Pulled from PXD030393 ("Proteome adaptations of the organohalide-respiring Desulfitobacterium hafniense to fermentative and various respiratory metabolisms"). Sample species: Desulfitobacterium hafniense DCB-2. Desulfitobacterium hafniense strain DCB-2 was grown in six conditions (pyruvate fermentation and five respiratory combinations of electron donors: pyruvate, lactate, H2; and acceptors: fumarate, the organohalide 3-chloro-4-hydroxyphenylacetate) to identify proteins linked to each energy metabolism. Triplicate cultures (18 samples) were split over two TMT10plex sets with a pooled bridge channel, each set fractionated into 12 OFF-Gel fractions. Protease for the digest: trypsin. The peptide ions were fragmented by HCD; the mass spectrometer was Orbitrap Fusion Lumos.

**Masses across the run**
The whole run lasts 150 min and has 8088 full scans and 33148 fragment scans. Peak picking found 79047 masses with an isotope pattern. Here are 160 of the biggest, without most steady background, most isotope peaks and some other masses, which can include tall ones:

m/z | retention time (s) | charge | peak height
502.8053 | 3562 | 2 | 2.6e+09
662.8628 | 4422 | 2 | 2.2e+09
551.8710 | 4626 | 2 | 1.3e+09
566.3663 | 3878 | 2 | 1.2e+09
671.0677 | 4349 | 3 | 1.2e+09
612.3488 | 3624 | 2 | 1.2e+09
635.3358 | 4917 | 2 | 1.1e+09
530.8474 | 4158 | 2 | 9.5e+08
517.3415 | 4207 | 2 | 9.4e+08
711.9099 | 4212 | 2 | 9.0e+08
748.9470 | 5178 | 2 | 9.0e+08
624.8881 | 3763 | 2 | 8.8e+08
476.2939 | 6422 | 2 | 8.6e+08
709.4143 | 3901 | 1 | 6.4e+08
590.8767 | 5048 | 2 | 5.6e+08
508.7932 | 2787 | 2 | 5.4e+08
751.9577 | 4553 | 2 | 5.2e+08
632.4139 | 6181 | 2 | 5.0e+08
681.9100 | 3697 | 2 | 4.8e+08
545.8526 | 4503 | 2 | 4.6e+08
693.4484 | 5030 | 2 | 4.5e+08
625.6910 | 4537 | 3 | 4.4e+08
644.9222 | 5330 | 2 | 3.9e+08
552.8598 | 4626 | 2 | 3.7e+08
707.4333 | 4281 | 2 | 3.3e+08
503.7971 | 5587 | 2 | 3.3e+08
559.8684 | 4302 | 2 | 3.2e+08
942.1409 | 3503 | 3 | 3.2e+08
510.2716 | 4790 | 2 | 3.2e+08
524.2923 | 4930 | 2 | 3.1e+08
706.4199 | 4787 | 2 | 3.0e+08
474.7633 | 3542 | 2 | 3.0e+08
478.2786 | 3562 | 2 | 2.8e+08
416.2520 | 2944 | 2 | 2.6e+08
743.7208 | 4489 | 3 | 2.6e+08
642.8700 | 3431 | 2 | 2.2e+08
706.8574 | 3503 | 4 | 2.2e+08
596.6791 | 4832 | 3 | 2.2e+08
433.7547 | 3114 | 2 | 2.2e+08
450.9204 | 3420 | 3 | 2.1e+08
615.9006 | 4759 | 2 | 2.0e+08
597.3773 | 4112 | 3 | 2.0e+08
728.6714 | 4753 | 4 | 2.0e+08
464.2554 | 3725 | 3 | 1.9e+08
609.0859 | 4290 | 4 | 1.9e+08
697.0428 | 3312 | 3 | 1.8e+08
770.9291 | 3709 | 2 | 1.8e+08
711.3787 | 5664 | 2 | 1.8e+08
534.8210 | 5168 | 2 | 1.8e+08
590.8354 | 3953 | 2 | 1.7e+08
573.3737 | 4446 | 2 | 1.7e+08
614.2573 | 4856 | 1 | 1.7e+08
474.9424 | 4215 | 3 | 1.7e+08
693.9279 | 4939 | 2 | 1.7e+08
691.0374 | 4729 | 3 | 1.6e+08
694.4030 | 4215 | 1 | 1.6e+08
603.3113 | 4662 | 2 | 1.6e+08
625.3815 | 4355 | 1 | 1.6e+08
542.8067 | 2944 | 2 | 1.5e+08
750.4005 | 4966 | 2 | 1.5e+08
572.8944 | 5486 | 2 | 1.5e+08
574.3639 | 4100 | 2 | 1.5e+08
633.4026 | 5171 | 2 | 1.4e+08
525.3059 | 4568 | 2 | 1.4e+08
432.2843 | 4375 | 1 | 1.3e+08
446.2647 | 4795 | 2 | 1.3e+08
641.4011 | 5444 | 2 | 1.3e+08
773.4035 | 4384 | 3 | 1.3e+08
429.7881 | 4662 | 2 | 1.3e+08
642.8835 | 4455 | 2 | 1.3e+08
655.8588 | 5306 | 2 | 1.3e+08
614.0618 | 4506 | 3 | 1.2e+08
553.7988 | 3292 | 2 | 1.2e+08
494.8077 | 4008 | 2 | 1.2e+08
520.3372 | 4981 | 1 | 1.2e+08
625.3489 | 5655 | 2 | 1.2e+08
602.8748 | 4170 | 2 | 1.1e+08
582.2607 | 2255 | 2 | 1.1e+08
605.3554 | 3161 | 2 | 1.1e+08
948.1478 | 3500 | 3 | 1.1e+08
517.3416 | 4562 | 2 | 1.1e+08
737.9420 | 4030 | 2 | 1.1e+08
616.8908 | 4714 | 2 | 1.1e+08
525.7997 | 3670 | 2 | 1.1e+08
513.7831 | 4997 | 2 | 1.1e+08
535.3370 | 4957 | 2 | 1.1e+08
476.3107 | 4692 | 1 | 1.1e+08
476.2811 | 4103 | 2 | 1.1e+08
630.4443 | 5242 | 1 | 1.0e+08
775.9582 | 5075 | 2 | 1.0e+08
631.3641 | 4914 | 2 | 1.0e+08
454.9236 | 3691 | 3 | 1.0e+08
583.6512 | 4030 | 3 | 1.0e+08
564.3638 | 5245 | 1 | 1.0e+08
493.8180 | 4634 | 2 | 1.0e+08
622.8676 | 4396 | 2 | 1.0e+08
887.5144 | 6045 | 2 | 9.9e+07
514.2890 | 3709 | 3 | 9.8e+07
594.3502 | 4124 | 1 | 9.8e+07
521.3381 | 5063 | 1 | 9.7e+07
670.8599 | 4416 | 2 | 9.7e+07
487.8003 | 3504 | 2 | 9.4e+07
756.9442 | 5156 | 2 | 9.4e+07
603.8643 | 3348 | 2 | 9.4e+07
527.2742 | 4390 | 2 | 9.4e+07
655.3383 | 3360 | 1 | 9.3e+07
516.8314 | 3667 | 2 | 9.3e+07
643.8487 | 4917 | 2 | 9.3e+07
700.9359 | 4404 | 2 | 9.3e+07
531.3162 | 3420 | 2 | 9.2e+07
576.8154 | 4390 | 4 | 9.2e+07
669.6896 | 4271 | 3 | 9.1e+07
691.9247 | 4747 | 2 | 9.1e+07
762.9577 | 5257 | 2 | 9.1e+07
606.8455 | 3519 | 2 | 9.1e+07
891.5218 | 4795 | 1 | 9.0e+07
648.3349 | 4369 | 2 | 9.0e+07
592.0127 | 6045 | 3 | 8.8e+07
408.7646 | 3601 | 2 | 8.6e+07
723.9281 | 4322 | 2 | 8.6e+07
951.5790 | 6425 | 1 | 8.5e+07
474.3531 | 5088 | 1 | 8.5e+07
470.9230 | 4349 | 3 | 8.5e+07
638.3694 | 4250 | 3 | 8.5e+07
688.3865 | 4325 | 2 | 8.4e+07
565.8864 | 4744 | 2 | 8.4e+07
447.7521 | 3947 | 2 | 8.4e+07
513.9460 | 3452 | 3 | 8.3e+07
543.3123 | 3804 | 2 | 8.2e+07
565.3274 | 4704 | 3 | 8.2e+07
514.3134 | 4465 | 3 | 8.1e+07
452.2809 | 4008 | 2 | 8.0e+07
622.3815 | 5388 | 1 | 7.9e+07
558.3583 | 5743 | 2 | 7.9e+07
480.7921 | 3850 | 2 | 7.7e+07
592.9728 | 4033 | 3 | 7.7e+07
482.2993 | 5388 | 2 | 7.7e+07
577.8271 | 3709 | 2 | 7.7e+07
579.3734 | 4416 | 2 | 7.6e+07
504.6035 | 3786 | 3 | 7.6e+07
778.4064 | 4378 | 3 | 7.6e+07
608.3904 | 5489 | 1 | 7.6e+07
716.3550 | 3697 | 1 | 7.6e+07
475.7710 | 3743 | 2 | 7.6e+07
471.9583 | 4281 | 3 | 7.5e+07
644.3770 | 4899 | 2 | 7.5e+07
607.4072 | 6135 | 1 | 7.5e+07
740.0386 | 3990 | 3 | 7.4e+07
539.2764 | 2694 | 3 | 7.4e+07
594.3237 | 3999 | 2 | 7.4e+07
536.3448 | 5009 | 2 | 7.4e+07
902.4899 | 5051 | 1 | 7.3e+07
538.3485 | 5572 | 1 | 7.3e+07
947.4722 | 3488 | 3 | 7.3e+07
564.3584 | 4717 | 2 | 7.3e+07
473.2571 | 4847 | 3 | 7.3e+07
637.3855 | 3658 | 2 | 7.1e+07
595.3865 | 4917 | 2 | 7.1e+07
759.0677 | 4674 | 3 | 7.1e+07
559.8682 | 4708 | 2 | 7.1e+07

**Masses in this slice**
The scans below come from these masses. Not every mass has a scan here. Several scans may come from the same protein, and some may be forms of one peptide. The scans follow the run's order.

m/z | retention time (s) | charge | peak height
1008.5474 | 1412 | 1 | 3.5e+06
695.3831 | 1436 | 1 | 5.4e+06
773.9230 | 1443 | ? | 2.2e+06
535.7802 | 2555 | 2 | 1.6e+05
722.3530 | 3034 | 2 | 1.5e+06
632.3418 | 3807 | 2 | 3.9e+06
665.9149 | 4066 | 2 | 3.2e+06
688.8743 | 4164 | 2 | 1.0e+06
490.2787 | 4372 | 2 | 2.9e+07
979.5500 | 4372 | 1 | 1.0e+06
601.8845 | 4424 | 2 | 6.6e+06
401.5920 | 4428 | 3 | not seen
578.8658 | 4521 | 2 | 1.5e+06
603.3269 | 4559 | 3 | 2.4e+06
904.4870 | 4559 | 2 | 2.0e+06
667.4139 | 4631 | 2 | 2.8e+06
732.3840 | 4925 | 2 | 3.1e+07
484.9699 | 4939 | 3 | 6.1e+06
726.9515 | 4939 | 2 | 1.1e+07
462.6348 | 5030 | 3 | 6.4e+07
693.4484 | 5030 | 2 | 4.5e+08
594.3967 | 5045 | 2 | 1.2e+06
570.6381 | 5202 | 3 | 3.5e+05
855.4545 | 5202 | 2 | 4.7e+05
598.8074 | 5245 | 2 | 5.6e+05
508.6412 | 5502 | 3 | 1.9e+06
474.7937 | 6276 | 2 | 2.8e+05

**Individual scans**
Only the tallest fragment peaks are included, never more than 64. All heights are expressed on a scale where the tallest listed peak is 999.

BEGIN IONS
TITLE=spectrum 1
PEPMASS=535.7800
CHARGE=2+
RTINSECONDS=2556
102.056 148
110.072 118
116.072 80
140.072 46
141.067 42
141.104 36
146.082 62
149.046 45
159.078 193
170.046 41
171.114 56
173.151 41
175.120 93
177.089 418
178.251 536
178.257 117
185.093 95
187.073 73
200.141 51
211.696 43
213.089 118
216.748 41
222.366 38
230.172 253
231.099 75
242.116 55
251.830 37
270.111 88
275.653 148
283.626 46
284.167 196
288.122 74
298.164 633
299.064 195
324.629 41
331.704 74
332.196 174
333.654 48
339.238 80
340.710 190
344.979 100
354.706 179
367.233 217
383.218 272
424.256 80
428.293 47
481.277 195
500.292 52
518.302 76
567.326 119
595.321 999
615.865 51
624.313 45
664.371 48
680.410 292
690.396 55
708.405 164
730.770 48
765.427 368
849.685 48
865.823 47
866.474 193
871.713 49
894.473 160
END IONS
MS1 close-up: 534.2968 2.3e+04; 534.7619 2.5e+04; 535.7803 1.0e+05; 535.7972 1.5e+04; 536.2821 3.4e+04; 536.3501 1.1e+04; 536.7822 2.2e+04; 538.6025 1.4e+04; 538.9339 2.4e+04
Annotation: y2+ at 177.089, b1+ at 367.233, b2+ at 424.256, b3+ at 481.277, b4+ at 595.321, b4++ at 298.164, b5+ at 708.405, b5++ at 354.706, b6+ at 765.427, b6++ at 383.218, b7+ at 894.473, y2-H2O+ at 159.078, y3-H2O+ at 288.122, b5-H2O+ at 690.396, a1+ at 339.238, a4+ at 567.326, a5+ at 680.410, a7+ at 866.474, internal LG at 171.114, internal GE at 187.073, internal ET-H2O at 213.089, internal ET at 231.099, imm E at 102.056, imm H at 110.072, cleaved tag at 230.172
Peptide matches:
  [TMT6plex]-HGGNLGETG	99%
From: Probable transcriptional regulatory protein Dhaf_3629 (Dhaf_3629, B8FQV9)

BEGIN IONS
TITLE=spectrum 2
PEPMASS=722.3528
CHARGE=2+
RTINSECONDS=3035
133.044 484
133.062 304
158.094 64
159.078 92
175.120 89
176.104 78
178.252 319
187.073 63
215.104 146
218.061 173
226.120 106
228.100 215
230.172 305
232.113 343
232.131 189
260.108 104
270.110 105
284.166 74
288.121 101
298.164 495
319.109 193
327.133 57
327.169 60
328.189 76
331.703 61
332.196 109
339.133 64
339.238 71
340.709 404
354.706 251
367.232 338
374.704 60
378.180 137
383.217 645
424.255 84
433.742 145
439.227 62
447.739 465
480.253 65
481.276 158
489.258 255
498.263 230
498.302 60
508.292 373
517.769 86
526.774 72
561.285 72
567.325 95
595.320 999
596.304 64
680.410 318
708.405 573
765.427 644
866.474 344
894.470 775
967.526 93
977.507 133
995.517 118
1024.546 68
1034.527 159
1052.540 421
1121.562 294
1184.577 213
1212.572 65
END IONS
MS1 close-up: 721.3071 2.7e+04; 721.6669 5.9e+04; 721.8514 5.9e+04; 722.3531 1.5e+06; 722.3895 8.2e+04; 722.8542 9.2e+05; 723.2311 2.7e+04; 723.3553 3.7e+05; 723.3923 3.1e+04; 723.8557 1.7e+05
Compared with scan 1, this peptide measures about 373.15 Da heavier. Recurring here: scan 1's b1+, b2+, b3+, b4+, b5+, b6+, b6++ and b7+.
Annotation: y1+ at 133.062, y2+ at 232.131, b1+ at 367.232, b2+ at 424.255, b3+ at 481.276, b4+ at 595.320, b5+ at 708.405, b6+ at 765.427, b6++ at 383.217, b7+ at 894.470, b7++ at 447.739, b8+ at 995.517, b8++ at 498.263, b9+ at 1052.540, b9++ at 526.774, b10+ at 1212.572, y2-NH3+ at 215.104, b6-NH3++ at 374.704, b7-NH3++ at 439.227, b8-H2O+ at 977.507, b8-H2O++ at 489.258, b9-H2O+ at 1034.527, b9-H2O++ at 517.769, a1+ at 339.238, a4+ at 567.325, a5+ at 680.410, a7+ at 866.474, a8+ at 967.526, a9+ at 1024.546, a10+ at 1184.577, internal TG at 159.078, internal GE at 187.073, internal GC[Carbamidomethyl] at 218.061, internal C[Carbamidomethyl]V-CO at 232.113, internal C[Carbamidomethyl]V at 260.108, internal GET-H2O at 270.110, internal GET at 288.121, internal TGC[Carbamidomethyl] at 319.109, imm C(cam) at 133.044, cleaved tag at 230.172
Peptide matches:
  [TMT6plex]-HGGNLGETGC[Carbamidomethyl]VN	99%
From: Probable transcriptional regulatory protein Dhaf_3629 (Dhaf_3629, B8FQV9)

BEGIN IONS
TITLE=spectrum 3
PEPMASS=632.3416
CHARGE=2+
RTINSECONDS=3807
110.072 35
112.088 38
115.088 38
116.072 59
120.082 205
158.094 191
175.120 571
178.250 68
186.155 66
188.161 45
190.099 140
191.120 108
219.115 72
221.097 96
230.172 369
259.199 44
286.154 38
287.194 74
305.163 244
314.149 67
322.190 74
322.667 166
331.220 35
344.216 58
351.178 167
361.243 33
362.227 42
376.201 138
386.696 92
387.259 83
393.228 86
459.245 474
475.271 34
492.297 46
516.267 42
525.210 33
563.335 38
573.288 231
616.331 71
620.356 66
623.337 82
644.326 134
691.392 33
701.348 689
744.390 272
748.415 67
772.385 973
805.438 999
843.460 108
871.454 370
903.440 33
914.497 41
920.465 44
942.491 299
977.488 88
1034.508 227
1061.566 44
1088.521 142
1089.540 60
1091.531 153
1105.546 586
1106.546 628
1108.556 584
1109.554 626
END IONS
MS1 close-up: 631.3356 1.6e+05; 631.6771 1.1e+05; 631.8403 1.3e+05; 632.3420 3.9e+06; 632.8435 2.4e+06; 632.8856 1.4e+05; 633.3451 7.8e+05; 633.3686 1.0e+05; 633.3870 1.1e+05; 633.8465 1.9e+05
Annotation: y1+ at 175.120, y2+ at 322.190, y3+ at 393.228, y4+ at 492.297, y5+ at 563.335, y6+ at 620.356, y7+ at 691.392, y8+ at 748.415, y9+ at 805.438, y10+ at 920.465, y11+ at 977.488, b1+ at 287.194, b2+ at 344.216, b3+ at 459.245, b4+ at 516.267, b5+ at 573.288, b6+ at 644.326, b7+ at 701.348, b8+ at 772.385, b9+ at 871.454, b10+ at 942.491, y1-NH3+ at 158.094, y2-NH3+ at 305.163, y3-NH3+ at 376.201, y4-NH3+ at 475.271, y10-NH3+ at 903.440, a1+ at 259.199, a6+ at 616.331, a8+ at 744.390, a9+ at 843.460, a10+ at 914.497, p-H2O++ at 623.337, internal AF-CO at 191.120, internal AF at 219.115, imm R-NH3 at 112.088, imm F at 120.082, cleaved tag at 230.172
Peptide matches:
  [TMT6plex]-GGDGGAGAVAFR	99%
From: GTPase Obg (obg, B8FUR9)

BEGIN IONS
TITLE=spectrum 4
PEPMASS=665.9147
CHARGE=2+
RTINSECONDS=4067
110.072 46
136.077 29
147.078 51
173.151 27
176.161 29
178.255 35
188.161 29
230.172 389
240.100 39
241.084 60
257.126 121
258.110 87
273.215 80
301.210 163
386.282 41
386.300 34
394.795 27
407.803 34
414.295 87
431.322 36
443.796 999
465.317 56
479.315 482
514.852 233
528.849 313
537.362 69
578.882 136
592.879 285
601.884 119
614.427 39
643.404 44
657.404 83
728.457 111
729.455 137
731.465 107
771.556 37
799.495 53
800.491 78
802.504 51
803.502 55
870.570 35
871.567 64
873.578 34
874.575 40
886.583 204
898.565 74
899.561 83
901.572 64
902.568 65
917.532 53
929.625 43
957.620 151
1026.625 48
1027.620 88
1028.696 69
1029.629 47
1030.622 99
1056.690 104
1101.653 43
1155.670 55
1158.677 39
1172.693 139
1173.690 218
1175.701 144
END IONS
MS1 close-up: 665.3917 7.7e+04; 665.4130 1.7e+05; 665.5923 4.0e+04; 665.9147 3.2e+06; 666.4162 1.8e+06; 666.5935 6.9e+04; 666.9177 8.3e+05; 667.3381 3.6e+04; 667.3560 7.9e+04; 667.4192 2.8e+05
Annotation: y1+ at 147.078, y6+ at 917.532, y7+ at 1030.622, b1+ at 301.210, b2+ at 414.295, b3+ at 771.556, b4+ at 886.583, b4++ at 443.796, b5+ at 957.620, b5++ at 479.315, b6+ at 1056.690, b6++ at 528.849, b7++ at 592.879, y2-H2O+ at 257.126, y2-NH3+ at 258.110, a1+ at 273.215, a2+ at 386.300, a5+ at 929.625, a6+ at 1028.696, p-NH3++ at 657.404, internal K[TMT6plex]DAV at 643.404, cleaved tag at 230.172
Peptide matches:
  [TMT6plex]-ALK[TMT6plex]DAVQQ	99%
From: Histone family protein DNA-binding protein (Dhaf_0135, B8FZC1)

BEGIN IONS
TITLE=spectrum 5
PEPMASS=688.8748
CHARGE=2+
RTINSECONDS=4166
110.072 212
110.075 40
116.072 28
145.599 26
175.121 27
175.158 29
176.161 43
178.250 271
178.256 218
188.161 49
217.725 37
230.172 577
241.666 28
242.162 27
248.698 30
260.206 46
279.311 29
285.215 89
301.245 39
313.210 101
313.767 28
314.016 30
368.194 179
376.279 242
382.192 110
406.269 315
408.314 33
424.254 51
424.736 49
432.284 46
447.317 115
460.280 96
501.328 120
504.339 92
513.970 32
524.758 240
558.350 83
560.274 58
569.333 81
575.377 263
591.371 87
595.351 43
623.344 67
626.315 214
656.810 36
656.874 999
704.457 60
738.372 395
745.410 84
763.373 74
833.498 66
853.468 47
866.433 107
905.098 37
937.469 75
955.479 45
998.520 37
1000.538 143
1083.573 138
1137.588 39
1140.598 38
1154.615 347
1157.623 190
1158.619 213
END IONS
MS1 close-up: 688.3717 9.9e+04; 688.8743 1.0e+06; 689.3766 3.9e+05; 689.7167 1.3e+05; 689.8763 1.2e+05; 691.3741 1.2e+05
Annotation: y1+ at 376.279, y2+ at 447.317, y3+ at 575.377, y5+ at 853.468, y6+ at 1000.538, y3-NH3+ at 558.350, b2-CH4SO+ at 460.280, b3-CH4SO+ at 623.344, b4-CH4SO+ at 738.372, b5-CH4SO+ at 866.433, b6-CH4SO+ at 937.469, p-CH4SO++ at 656.874, cleaved tag at 230.172
Peptide matches:
  [TMT6plex]-M[Oxidation]FYDQAK[TMT6plex]	85%
  something else	15%
From: GTPase Obg (obg, B8FUR9)

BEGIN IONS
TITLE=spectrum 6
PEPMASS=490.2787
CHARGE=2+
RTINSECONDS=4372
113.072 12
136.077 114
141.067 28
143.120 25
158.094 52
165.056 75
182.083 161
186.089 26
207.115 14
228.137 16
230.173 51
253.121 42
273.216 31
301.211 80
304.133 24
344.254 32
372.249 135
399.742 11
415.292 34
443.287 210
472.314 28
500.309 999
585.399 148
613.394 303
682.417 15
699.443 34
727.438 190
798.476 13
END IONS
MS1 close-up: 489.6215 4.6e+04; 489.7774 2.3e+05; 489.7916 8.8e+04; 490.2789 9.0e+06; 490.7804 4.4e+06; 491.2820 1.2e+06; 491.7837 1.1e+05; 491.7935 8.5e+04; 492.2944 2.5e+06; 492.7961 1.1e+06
Annotation: y1+ at 182.083, y2+ at 253.121, b1+ at 301.211, b2+ at 372.249, b3+ at 443.287, b4+ at 500.309, b5+ at 613.394, b6+ at 727.438, b7+ at 798.476, a1+ at 273.216, a2+ at 344.254, a3+ at 415.292, a4+ at 472.314, a5+ at 585.399, a6+ at 699.443, internal NA-CO at 158.094, internal NA at 186.089, internal IN at 228.137, imm Y at 136.077, cleaved tag at 230.173
Peptide matches:
  [TMT6plex]-AAAGINAY	99%
From: Glutamate synthase (NADPH), homotetrameric (Dhaf_3501, B8FQ58)

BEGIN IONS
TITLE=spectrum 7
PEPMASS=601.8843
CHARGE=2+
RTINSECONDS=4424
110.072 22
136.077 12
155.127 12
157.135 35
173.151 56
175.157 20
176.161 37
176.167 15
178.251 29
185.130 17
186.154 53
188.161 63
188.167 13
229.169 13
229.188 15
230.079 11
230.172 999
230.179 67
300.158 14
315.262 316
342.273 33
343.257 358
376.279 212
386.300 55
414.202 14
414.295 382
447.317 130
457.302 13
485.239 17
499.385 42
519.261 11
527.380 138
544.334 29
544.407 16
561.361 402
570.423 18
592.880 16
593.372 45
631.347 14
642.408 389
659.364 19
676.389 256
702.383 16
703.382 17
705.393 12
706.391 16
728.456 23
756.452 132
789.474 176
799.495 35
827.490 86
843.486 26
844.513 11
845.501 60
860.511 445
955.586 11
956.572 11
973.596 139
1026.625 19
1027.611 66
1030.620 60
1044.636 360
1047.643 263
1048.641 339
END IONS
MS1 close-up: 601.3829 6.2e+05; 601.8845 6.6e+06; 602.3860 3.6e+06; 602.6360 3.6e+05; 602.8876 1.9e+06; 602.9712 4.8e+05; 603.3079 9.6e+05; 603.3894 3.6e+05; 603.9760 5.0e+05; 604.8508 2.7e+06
Annotation: y1+ at 376.279, y2+ at 447.317, y3+ at 561.361, y4+ at 676.389, y5+ at 789.474, y6+ at 860.511, b1+ at 343.257, b2+ at 414.295, b3+ at 527.380, b4+ at 642.408, b5+ at 756.452, b6+ at 827.490, y3-NH3+ at 544.334, y4-NH3+ at 659.364, y6-NH3+ at 843.486, a1+ at 315.262, a2+ at 386.300, a3+ at 499.385, a5+ at 728.456, a6+ at 799.495, p-H2O++ at 592.880, p-NH3++ at 593.372, internal AI-CO at 157.135, internal AI at 185.130, internal DN at 230.079, internal AID at 300.158, internal AIDN at 414.202, cleaved tag at 230.172
Peptide matches:
  [TMT6plex]-IAIDNAK[TMT6plex]	99%
From: Probable transcriptional regulatory protein Dhaf_3629 (Dhaf_3629, B8FQV9)

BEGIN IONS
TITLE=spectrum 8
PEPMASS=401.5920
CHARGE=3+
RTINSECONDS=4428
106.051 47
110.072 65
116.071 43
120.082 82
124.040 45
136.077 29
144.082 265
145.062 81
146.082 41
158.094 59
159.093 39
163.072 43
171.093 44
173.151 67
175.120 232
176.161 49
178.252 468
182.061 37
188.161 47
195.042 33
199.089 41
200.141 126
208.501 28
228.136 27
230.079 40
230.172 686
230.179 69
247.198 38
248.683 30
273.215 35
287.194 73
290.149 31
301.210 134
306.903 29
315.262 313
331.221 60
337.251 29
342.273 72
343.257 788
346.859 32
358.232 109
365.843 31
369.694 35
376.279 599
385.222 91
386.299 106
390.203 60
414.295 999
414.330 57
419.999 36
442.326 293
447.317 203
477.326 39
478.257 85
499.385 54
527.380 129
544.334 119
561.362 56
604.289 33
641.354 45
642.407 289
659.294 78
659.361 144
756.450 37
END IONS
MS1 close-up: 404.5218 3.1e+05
Same neutral mass as scan 7, at another charge and at about the same time. The peaks in common include that scan's b1+, b2+, b3+, b4+, b5+, y1+, y2+ and y3+.
Annotation: y1+ at 376.279, y2+ at 447.317, y3+ at 561.362, b1+ at 343.257, b2+ at 414.295, b3+ at 527.380, b4+ at 642.407, b5+ at 756.450, y3-NH3+ at 544.334, y4-NH3+ at 659.361, a1+ at 315.262, a2+ at 386.299, a3+ at 499.385, internal DN at 230.079, cleaved tag at 230.172
Peptide matches:
  [TMT6plex]-IAIDNAK[TMT6plex]	98%
From: Probable transcriptional regulatory protein Dhaf_3629 (Dhaf_3629, B8FQV9)

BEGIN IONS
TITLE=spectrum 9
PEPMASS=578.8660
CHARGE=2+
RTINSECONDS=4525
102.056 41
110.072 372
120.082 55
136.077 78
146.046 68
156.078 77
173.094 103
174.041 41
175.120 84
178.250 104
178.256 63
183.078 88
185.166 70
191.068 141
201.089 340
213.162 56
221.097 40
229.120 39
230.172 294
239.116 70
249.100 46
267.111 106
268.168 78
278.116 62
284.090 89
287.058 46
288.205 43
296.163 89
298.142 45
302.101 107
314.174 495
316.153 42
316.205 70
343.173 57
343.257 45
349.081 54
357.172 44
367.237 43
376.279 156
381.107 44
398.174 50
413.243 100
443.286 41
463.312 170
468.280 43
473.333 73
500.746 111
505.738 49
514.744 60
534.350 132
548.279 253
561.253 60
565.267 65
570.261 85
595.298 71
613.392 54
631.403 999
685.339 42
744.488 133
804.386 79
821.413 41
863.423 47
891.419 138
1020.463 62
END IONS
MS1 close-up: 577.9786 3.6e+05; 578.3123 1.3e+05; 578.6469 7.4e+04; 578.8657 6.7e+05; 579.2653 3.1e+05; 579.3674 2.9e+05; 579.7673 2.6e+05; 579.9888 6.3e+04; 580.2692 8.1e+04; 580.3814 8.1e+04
Annotation: y1+ at 376.279, y2+ at 463.312, y3+ at 534.350, y4+ at 631.403, y4++ at 316.205, y5+ at 744.488, b2+ at 201.089, b3+ at 314.174, b4+ at 413.243, y4-H2O+ at 613.392, b2-H2O+ at 183.078, b3-H2O+ at 296.163, a1+ at 102.056, a2+ at 173.094, internal IV-CO at 185.166, internal IV at 213.162, cleaved tag at 230.172
Peptide matches:
  EAIVIPASK[TMT6plex]	99%
From: Histone family protein DNA-binding protein (Dhaf_0135, B8FZC1)

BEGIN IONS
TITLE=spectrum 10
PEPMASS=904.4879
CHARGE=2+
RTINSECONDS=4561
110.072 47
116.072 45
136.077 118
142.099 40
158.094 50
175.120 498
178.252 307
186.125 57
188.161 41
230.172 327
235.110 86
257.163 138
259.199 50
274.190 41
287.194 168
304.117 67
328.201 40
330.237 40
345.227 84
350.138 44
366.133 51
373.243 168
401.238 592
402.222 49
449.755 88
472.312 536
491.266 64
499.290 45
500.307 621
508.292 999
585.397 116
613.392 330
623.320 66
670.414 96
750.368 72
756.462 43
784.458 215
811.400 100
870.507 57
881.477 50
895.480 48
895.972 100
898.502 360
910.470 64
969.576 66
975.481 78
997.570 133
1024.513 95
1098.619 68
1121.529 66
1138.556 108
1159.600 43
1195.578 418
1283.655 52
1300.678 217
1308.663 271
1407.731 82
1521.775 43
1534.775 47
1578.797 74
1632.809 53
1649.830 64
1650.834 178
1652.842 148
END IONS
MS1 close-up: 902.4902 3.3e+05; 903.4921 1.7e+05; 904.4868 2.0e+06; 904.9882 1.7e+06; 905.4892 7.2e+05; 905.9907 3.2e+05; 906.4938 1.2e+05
Annotation: y1+ at 175.120, y2+ at 274.190, y3+ at 345.227, y4+ at 508.292, y5+ at 623.320, y7+ at 811.400, y8+ at 910.470, y9+ at 1024.513, y10+ at 1138.556, y11+ at 1195.578, y12+ at 1308.663, y13+ at 1407.731, y14+ at 1521.775, b1+ at 287.194, b2+ at 401.238, b3+ at 500.307, b4+ at 613.392, b5+ at 670.414, b6+ at 784.458, b7+ at 898.502, b8+ at 997.570, b9+ at 1098.619, b11+ at 1300.678, b13+ at 1534.775, y1-NH3+ at 158.094, y2-NH3+ at 257.163, y3-NH3+ at 328.201, y4-NH3+ at 491.266, y10-NH3+ at 1121.529, b7-NH3+ at 881.477, b11-NH3+ at 1283.655, a1+ at 259.199, a2+ at 373.243, a3+ at 472.312, a4+ at 585.397, a6+ at 756.462, a7+ at 870.507, a8+ at 969.576, p-H2O++ at 895.480, p-NH3++ at 895.972, internal YA at 235.110, internal TSD at 304.117, internal DYA at 350.138, internal SDY at 366.133, imm Y at 136.077, cleaved tag at 230.172
Peptide matches:
  [TMT6plex]-GNVIGNNVTSDYAVR	99%
From: Extracellular solute-binding protein family 5 (Dhaf_1271, B8G1B3)

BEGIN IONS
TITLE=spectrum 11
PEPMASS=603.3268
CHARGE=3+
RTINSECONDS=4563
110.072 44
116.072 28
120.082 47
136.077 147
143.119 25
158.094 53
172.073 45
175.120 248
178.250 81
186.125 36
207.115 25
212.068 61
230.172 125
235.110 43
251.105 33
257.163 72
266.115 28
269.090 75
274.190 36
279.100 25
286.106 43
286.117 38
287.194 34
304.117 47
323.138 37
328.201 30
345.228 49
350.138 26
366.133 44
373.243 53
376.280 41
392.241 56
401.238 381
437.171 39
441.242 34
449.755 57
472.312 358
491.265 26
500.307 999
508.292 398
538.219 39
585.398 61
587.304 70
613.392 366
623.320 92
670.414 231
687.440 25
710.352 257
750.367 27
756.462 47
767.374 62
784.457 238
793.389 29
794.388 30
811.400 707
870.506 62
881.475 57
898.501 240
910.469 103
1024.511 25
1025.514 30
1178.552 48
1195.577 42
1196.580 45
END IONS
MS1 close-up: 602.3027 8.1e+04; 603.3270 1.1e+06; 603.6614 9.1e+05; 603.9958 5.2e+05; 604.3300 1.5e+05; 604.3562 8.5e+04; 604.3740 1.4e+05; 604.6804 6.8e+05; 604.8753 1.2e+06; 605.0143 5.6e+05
The same neutral mass as scan 10, at another charge and at about the same time. Shared peaks include that scan's y2+, y3+, y4+, y5+, y7+, y8+, y9+ and y11+.
Annotation: y1+ at 175.120, y2+ at 274.190, y3+ at 345.228, y4+ at 508.292, y5+ at 623.320, y6+ at 710.352, y7+ at 811.400, y8+ at 910.469, y9+ at 1024.511, y11+ at 1195.577, b1+ at 287.194, b2+ at 401.238, b3+ at 500.307, b4+ at 613.392, b5+ at 670.414, b6+ at 784.457, b7+ at 898.501, y1-NH3+ at 158.094, y2-NH3+ at 257.163, y3-NH3+ at 328.201, y4-NH3+ at 491.265, y7-H2O+ at 793.389, y11-NH3+ at 1178.552, b7-NH3+ at 881.475, a2+ at 373.243, a3+ at 472.312, a4+ at 585.398, a6+ at 756.462, a7+ at 870.506, internal GN at 172.073, internal YA-CO at 207.115, internal YA at 235.110, internal DY-CO at 251.105, internal DY at 279.100, internal TSD-H2O at 286.106, internal GNN at 286.117, internal TSD at 304.117, internal DYA at 350.138, internal SDY at 366.133, internal SDYA at 437.171, imm Y at 136.077, cleaved tag at 230.172, y9+ isotope at 1025.514, y11+ isotope at 1196.580
Peptide matches:
  [TMT6plex]-GNVIGNNVTSDYAVR	99%
From: Extracellular solute-binding protein family 5 (Dhaf_1271, B8G1B3)

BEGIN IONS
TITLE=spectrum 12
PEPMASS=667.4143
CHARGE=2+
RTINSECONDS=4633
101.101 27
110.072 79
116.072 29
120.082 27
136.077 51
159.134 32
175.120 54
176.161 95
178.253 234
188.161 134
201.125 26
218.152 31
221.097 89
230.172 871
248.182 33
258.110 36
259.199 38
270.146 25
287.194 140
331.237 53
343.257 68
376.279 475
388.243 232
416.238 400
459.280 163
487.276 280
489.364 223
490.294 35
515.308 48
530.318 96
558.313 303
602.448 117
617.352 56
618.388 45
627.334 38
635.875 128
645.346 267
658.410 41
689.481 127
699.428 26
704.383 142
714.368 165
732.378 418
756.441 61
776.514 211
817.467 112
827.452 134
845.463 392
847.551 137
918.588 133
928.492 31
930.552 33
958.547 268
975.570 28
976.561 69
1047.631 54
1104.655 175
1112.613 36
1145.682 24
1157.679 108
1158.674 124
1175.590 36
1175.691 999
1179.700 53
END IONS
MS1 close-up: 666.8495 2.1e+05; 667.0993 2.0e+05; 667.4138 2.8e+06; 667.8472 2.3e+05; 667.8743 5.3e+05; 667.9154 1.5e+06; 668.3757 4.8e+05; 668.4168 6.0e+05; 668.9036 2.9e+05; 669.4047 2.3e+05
Annotation: y1+ at 376.279, y2+ at 489.364, y3+ at 602.448, y4+ at 689.481, y5+ at 776.514, y6+ at 847.551, y7+ at 918.588, y8+ at 1047.631, b1+ at 287.194, b2+ at 416.238, b3+ at 487.276, b4+ at 558.313, b5+ at 645.346, b6+ at 732.378, b7+ at 845.463, b8+ at 958.547, b5-H2O+ at 627.334, b6-H2O+ at 714.368, b7-H2O+ at 827.452, a1+ at 259.199, a2+ at 388.243, a3+ at 459.280, a4+ at 530.318, a5+ at 617.352, a6+ at 704.383, a7+ at 817.467, a8+ at 930.552, p-H2O++ at 658.410, internal SL at 201.125, cleaved tag at 230.172
Peptide matches:
  [TMT6plex]-GEAASSLLK[TMT6plex]	99%
From: Reductive dehalogenase (Dhaf_0711, B8FVY9)

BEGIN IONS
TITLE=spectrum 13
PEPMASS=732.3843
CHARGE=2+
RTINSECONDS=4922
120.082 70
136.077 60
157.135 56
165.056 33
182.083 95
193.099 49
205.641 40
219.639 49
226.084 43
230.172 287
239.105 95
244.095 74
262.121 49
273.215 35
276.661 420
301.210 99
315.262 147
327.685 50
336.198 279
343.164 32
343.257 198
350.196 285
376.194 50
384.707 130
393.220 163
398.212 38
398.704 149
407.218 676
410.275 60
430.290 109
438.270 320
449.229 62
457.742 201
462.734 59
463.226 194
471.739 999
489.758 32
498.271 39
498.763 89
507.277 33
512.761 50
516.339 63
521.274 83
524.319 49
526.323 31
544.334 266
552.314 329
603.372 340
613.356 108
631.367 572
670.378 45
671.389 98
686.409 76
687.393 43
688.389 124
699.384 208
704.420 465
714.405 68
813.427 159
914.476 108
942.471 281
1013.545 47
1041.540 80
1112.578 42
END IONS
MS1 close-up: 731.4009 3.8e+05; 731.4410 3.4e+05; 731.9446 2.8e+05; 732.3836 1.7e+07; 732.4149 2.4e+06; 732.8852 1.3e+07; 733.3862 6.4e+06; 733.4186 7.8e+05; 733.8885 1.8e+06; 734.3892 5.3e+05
Annotation: y1+ at 182.083, y2+ at 239.105, b1+ at 301.210, b2+ at 438.270, b3+ at 552.314, b4+ at 699.384, b5+ at 813.427, b5++ at 407.218, b6+ at 942.471, b6++ at 471.739, b7+ at 1041.540, b7++ at 521.274, b8+ at 1112.578, b5-H2O++ at 398.212, b5-NH3++ at 398.704, b6-H2O++ at 462.734, b6-NH3++ at 463.226, b7-NH3++ at 512.761, a1+ at 273.215, a2+ at 410.275, a3+ at 524.319, a4+ at 671.389, a6+ at 914.476, a7+ at 1013.545, internal NE-H2O at 226.084, internal NE at 244.095, internal NF at 262.121, internal NEV at 343.164, imm F at 120.082, imm Y at 136.077, cleaved tag at 230.172
Peptide matches:
  [TMT6plex]-AHNFNEVALGY	99%
From: Glutamate synthase (NADPH), homotetrameric (Dhaf_3501, B8FQ58)

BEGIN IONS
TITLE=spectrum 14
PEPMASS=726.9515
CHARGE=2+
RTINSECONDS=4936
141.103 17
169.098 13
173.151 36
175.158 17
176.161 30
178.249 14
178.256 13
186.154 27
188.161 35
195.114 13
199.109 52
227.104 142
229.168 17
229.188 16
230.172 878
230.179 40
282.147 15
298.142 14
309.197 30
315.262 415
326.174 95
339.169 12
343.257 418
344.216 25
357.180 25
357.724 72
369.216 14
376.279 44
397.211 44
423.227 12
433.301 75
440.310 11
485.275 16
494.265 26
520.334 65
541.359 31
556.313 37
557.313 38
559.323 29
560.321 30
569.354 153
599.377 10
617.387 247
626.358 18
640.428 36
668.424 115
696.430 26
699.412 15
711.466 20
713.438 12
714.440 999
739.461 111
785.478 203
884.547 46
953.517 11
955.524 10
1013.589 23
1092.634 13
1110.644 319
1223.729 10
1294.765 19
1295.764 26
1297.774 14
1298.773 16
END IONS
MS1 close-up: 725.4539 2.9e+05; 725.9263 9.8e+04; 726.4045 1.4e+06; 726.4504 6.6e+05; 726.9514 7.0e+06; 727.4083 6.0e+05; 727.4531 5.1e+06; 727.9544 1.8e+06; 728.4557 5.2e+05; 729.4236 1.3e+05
Annotation: y1+ at 376.279, y2+ at 433.301, y3+ at 520.334, y4+ at 617.387, y5+ at 714.440, y5++ at 357.724, y6+ at 785.478, y7+ at 884.547, y8+ at 1013.589, y9+ at 1110.644, b1+ at 343.257, b2+ at 440.310, b3+ at 569.354, b4+ at 668.424, b5+ at 739.461, y4-H2O+ at 599.377, y5-H2O+ at 696.430, y9-H2O+ at 1092.634, a1+ at 315.262, a3+ at 541.359, a4+ at 640.428, a5+ at 711.466, internal AP-CO at 141.103, internal AP at 169.098, internal PP at 195.114, internal PE-CO at 199.109, internal PE at 227.104, internal PPS at 282.147, internal PEV at 326.174, internal PPSG at 339.169, internal PEVA at 397.211, internal PEVAP at 494.265, cleaved tag at 230.172
Peptide matches:
  [TMT6plex]-IPEVAPPSGK[TMT6plex]	99%
From: Glutamate synthase (NADPH), homotetrameric (Dhaf_3501, B8FQ58)

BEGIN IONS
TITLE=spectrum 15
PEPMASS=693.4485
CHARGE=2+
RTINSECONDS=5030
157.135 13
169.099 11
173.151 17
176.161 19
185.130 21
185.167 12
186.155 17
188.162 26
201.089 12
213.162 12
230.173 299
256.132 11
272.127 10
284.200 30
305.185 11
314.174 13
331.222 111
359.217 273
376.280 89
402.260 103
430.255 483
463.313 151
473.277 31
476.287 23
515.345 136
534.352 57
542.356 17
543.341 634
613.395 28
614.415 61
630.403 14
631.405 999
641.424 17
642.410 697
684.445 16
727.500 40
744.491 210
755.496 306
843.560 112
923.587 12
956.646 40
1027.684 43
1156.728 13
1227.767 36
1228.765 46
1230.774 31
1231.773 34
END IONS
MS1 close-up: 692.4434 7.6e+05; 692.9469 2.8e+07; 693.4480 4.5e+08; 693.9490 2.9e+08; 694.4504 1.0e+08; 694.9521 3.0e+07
Relative to scan 9, this peptide measures about 229.16 Da heavier. Shared peaks include scan 9's y1+, y2+, y3+, y4+ and y5+. Moved by the same mass: that scan's b2+ to 430.255, b3+ to 543.341, b4+ to 642.410.
Annotation: y1+ at 376.280, y2+ at 463.313, y3+ at 534.352, y4+ at 631.405, y5+ at 744.491, y6+ at 843.560, y7+ at 956.646, y8+ at 1027.684, b1+ at 359.217, b2+ at 430.255, b3+ at 543.341, b4+ at 642.410, b5+ at 755.496, b7+ at 923.587, y4-H2O+ at 613.395, a1+ at 331.222, a2+ at 402.260, a3+ at 515.345, a4+ at 614.415, a5+ at 727.500, p-H2O++ at 684.445, internal AI-CO at 157.135, internal PA at 169.099, internal AI at 185.130, internal IV-CO at 185.167, internal IV at 213.162, internal PAS at 256.132, internal AIV at 284.200, cleaved tag at 230.173
Peptide matches:
  [TMT6plex]-EAIVIPASK[TMT6plex]	99%
From: Histone family protein DNA-binding protein (Dhaf_0135, B8FZC1)

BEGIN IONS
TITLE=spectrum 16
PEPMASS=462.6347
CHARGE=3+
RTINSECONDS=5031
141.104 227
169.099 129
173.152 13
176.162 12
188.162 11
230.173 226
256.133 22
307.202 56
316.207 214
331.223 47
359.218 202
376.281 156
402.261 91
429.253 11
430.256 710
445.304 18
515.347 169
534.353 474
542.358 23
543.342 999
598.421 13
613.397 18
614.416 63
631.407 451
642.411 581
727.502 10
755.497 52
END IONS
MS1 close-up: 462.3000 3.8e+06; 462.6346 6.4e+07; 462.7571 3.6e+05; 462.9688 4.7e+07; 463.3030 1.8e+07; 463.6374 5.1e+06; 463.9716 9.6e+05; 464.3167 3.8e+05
Same neutral mass as scan 15, in a different charge state and at about the same time. Recurring here: that scan's b1+, b2+, b3+, b4+, b5+, y1+, y3+ and y4+.
Annotation: y1+ at 376.281, y3+ at 534.353, y4+ at 631.407, y4++ at 316.207, b1+ at 359.218, b2+ at 430.256, b3+ at 543.342, b4+ at 642.411, b5+ at 755.497, y2-H2O+ at 445.304, y4-H2O+ at 613.397, y4-H2O++ at 307.202, a1+ at 331.223, a2+ at 402.261, a3+ at 515.347, a4+ at 614.416, a5+ at 727.502, internal PA-CO at 141.104, internal PA at 169.099, internal PAS at 256.133, cleaved tag at 230.173
Peptide matches:
  [TMT6plex]-EAIVIPASK[TMT6plex]	99%
From: Histone family protein DNA-binding protein (Dhaf_0135, B8FZC1)

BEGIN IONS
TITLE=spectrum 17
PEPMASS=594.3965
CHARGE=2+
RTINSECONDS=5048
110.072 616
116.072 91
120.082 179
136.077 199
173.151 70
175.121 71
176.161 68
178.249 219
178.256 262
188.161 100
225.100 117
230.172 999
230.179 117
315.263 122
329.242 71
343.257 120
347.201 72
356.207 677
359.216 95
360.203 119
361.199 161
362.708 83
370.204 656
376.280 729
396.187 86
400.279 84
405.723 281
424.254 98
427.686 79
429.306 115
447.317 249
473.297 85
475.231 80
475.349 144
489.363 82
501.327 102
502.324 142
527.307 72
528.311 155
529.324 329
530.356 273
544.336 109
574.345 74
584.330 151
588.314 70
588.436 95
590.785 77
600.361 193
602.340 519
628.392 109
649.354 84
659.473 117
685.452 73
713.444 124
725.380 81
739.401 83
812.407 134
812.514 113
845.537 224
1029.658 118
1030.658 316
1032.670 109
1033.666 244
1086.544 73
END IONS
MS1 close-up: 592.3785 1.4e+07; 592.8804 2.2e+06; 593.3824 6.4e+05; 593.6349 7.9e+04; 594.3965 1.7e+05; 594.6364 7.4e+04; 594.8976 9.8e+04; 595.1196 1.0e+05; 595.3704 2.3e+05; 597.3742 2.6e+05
Annotation: y1+ at 376.280, y2+ at 475.349, y3+ at 588.436, y4+ at 659.473, y6+ at 845.537, b1+ at 343.257, b2+ at 400.279, b3+ at 529.324, b4+ at 600.361, b5+ at 713.444, b6+ at 812.514, a1+ at 315.263, a3+ at 501.327, a5+ at 685.452, cleaved tag at 230.172
Peptide matches:
  [TMT6plex]-IGEALVK[TMT6plex]	80%
  [TMT6plex]-LGEAIVK[TMT6plex]	10%
Leucine and isoleucine cannot be told apart here.
From: Glyoxylate/hydroxypyruvate reductase B (Dhaf_2820, B8FXC5)

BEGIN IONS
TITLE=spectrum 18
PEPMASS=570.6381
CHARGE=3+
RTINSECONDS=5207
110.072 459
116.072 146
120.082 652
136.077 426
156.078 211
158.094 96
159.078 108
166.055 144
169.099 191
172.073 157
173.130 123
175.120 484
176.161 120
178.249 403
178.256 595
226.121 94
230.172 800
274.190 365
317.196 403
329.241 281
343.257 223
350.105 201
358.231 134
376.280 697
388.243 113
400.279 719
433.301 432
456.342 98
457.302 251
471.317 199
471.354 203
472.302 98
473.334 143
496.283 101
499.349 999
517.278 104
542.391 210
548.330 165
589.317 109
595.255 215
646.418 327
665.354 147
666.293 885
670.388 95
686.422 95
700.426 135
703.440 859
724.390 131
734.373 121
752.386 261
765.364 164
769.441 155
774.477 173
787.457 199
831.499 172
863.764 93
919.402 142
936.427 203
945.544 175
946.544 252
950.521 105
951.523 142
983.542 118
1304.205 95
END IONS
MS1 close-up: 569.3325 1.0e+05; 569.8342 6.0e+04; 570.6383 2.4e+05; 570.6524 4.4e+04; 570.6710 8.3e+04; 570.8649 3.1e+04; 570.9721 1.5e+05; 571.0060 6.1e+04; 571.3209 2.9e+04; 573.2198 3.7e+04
Annotation: y1+ at 175.120, y3+ at 317.196, y5+ at 595.255, y6+ at 666.293, y7+ at 765.364, y9+ at 936.427, b1+ at 329.241, b2+ at 400.279, b3+ at 499.349, b4+ at 646.418, b5+ at 703.440, b6+ at 774.477, b7+ at 831.499, b8+ at 945.544, y1-NH3+ at 158.094, y9-NH3+ at 919.402, a3+ at 471.354, internal GN at 172.073, internal AM[Dioxidation]D at 350.105, imm F at 120.082, cleaved tag at 230.172
Peptide matches:
  [TMT6plex]-VAVFGAGNVAM[Dioxidation]DAAR	85%
  something else	15%
From: Glutamate synthase (NADPH), homotetrameric (Dhaf_3501, B8FQ58)

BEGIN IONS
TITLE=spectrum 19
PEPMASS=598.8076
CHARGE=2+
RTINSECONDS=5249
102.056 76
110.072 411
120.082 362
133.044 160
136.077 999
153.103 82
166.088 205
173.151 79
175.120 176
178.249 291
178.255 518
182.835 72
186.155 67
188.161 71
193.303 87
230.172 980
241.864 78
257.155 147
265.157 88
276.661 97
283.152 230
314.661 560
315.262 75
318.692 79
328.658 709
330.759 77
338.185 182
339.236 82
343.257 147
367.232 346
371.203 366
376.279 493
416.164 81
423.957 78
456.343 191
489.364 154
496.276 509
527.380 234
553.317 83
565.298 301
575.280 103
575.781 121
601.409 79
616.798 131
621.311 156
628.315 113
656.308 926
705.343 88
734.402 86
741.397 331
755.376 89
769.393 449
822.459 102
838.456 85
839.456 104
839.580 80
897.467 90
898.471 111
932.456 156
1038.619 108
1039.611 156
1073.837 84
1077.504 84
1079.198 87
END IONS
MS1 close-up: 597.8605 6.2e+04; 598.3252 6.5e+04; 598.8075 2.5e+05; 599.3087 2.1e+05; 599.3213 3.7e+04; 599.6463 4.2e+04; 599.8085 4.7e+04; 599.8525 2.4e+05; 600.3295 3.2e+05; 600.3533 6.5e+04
Annotation: y1+ at 166.088, y2+ at 265.157, b1+ at 367.232, b2+ at 496.276, b3+ at 656.308, b4+ at 769.393, b5+ at 932.456, a1+ at 339.236, a3+ at 628.315, a4+ at 741.397, imm E at 102.056, imm H at 110.072, imm F at 120.082, imm C(cam) at 133.044, imm Y at 136.077, cleaved tag at 230.172
Peptide matches:
  [TMT6plex]-HEC[Carbamidomethyl]IYVF	98%
From: PF13835 domain protein (Dhaf_0669, B8FVU8)

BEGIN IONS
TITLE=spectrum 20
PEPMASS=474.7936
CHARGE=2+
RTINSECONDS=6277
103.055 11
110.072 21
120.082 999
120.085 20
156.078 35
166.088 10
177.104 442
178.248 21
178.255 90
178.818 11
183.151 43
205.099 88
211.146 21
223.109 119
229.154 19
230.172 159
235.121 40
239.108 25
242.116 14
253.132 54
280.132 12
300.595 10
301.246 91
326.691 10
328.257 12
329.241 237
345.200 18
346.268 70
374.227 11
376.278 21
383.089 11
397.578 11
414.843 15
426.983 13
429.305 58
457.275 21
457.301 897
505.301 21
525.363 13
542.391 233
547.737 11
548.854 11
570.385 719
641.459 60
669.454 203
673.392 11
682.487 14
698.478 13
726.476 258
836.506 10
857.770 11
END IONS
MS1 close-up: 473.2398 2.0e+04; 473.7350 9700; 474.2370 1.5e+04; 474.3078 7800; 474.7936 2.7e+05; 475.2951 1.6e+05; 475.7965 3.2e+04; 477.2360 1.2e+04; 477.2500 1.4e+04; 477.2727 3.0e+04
Annotation: y2+ at 223.109, y3+ at 280.132, b1+ at 329.241, b2+ at 457.301, b3+ at 570.385, b4+ at 669.454, b5+ at 726.476, y2-H2O+ at 205.099, a1+ at 301.246, a2+ at 429.305, a3+ at 542.391, a4+ at 641.459, a5+ at 698.478, imm F at 120.082, cleaved tag at 230.172
Peptide matches:
  [TMT6plex]-VQLVGFG	90%
From: Histone family protein DNA-binding protein (Dhaf_0135, B8FZC1)

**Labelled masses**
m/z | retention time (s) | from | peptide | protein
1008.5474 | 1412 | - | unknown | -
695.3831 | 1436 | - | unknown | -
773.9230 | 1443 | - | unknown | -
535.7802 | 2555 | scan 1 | [TMT6plex]-HGGNLGETG | Dhaf_3629
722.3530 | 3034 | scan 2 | [TMT6plex]-HGGNLGETGC[Carbamidomethyl]VN | Dhaf_3629
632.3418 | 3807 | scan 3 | [TMT6plex]-GGDGGAGAVAFR | obg
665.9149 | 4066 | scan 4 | [TMT6plex]-ALK[TMT6plex]DAVQQ | Histone family protein DNA-binding protein (B8FZC1)
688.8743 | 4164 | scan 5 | [TMT6plex]-M[Oxidation]FYDQAK[TMT6plex] | obg
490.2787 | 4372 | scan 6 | [TMT6plex]-AAAGINAY | Glutamate synthase (NADPH), homotetrameric (B8FQ58)
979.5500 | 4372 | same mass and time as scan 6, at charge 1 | [TMT6plex]-AAAGINAY | Glutamate synthase (NADPH), homotetrameric (B8FQ58)
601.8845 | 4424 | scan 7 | [TMT6plex]-IAIDNAK[TMT6plex] | Dhaf_3629
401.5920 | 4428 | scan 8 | [TMT6plex]-IAIDNAK[TMT6plex] | Dhaf_3629
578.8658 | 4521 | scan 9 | EAIVIPASK[TMT6plex] | Histone family protein DNA-binding protein (B8FZC1)
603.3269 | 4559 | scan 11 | [TMT6plex]-GNVIGNNVTSDYAVR | Extracellular solute-binding protein family 5 (B8G1B3)
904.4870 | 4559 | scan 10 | [TMT6plex]-GNVIGNNVTSDYAVR | Extracellular solute-binding protein family 5 (B8G1B3)
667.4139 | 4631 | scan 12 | [TMT6plex]-GEAASSLLK[TMT6plex] | Reductive dehalogenase (B8FVY9)
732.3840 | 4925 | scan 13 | [TMT6plex]-AHNFNEVALGY | Glutamate synthase (NADPH), homotetrameric (B8FQ58)
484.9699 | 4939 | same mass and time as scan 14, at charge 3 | [TMT6plex]-IPEVAPPSGK[TMT6plex] | Glutamate synthase (NADPH), homotetrameric (B8FQ58)
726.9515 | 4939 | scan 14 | [TMT6plex]-IPEVAPPSGK[TMT6plex] | Glutamate synthase (NADPH), homotetrameric (B8FQ58)
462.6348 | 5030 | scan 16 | [TMT6plex]-EAIVIPASK[TMT6plex] | Histone family protein DNA-binding protein (B8FZC1)
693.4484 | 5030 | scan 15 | [TMT6plex]-EAIVIPASK[TMT6plex] | Histone family protein DNA-binding protein (B8FZC1)
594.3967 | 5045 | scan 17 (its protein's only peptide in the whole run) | [TMT6plex]-IGEALVK[TMT6plex] (I or L uncertain) | Glyoxylate/hydroxypyruvate reductase B (B8FXC5) (rests on one peptide)
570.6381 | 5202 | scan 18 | [TMT6plex]-VAVFGAGNVAM[Dioxidation]DAAR | Glutamate synthase (NADPH), homotetrameric (B8FQ58)
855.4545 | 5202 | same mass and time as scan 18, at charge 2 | [TMT6plex]-VAVFGAGNVAM[Dioxidation]DAAR | Glutamate synthase (NADPH), homotetrameric (B8FQ58)
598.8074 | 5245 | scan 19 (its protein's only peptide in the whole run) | [TMT6plex]-HEC[Carbamidomethyl]IYVF | PF13835 domain protein (B8FVU8) (rests on one peptide)
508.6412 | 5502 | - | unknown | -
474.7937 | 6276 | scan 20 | [TMT6plex]-VQLVGFG | Histone family protein DNA-binding protein (B8FZC1)

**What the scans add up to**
- Scans 1, 2, 7 and 8: 3 peptides of Probable transcriptional regulatory protein Dhaf_3629 (Dhaf_3629, B8FQV9). These scans cover residues 51-57 and 120-131 of its 252 residues.
- Scans 3 and 5: 2 peptides of GTPase Obg (obg, B8FUR9). These scans cover residues 1-7 and 12-23 of its 424 residues.
- Scans 4, 9, 15, 16 and 20: 3 peptides of Histone family protein DNA-binding protein (Dhaf_0135, B8FZC1). These scans cover residues 42-48, 67-75 and 84-91 of its 91 residues.
- Scans 6, 13, 14 and 18: 4 peptides of Glutamate synthase (NADPH), homotetrameric (Dhaf_3501, B8FQ58). These scans cover residues 19-29, 131-140, 282-296 and 451-458 of its 463 residues.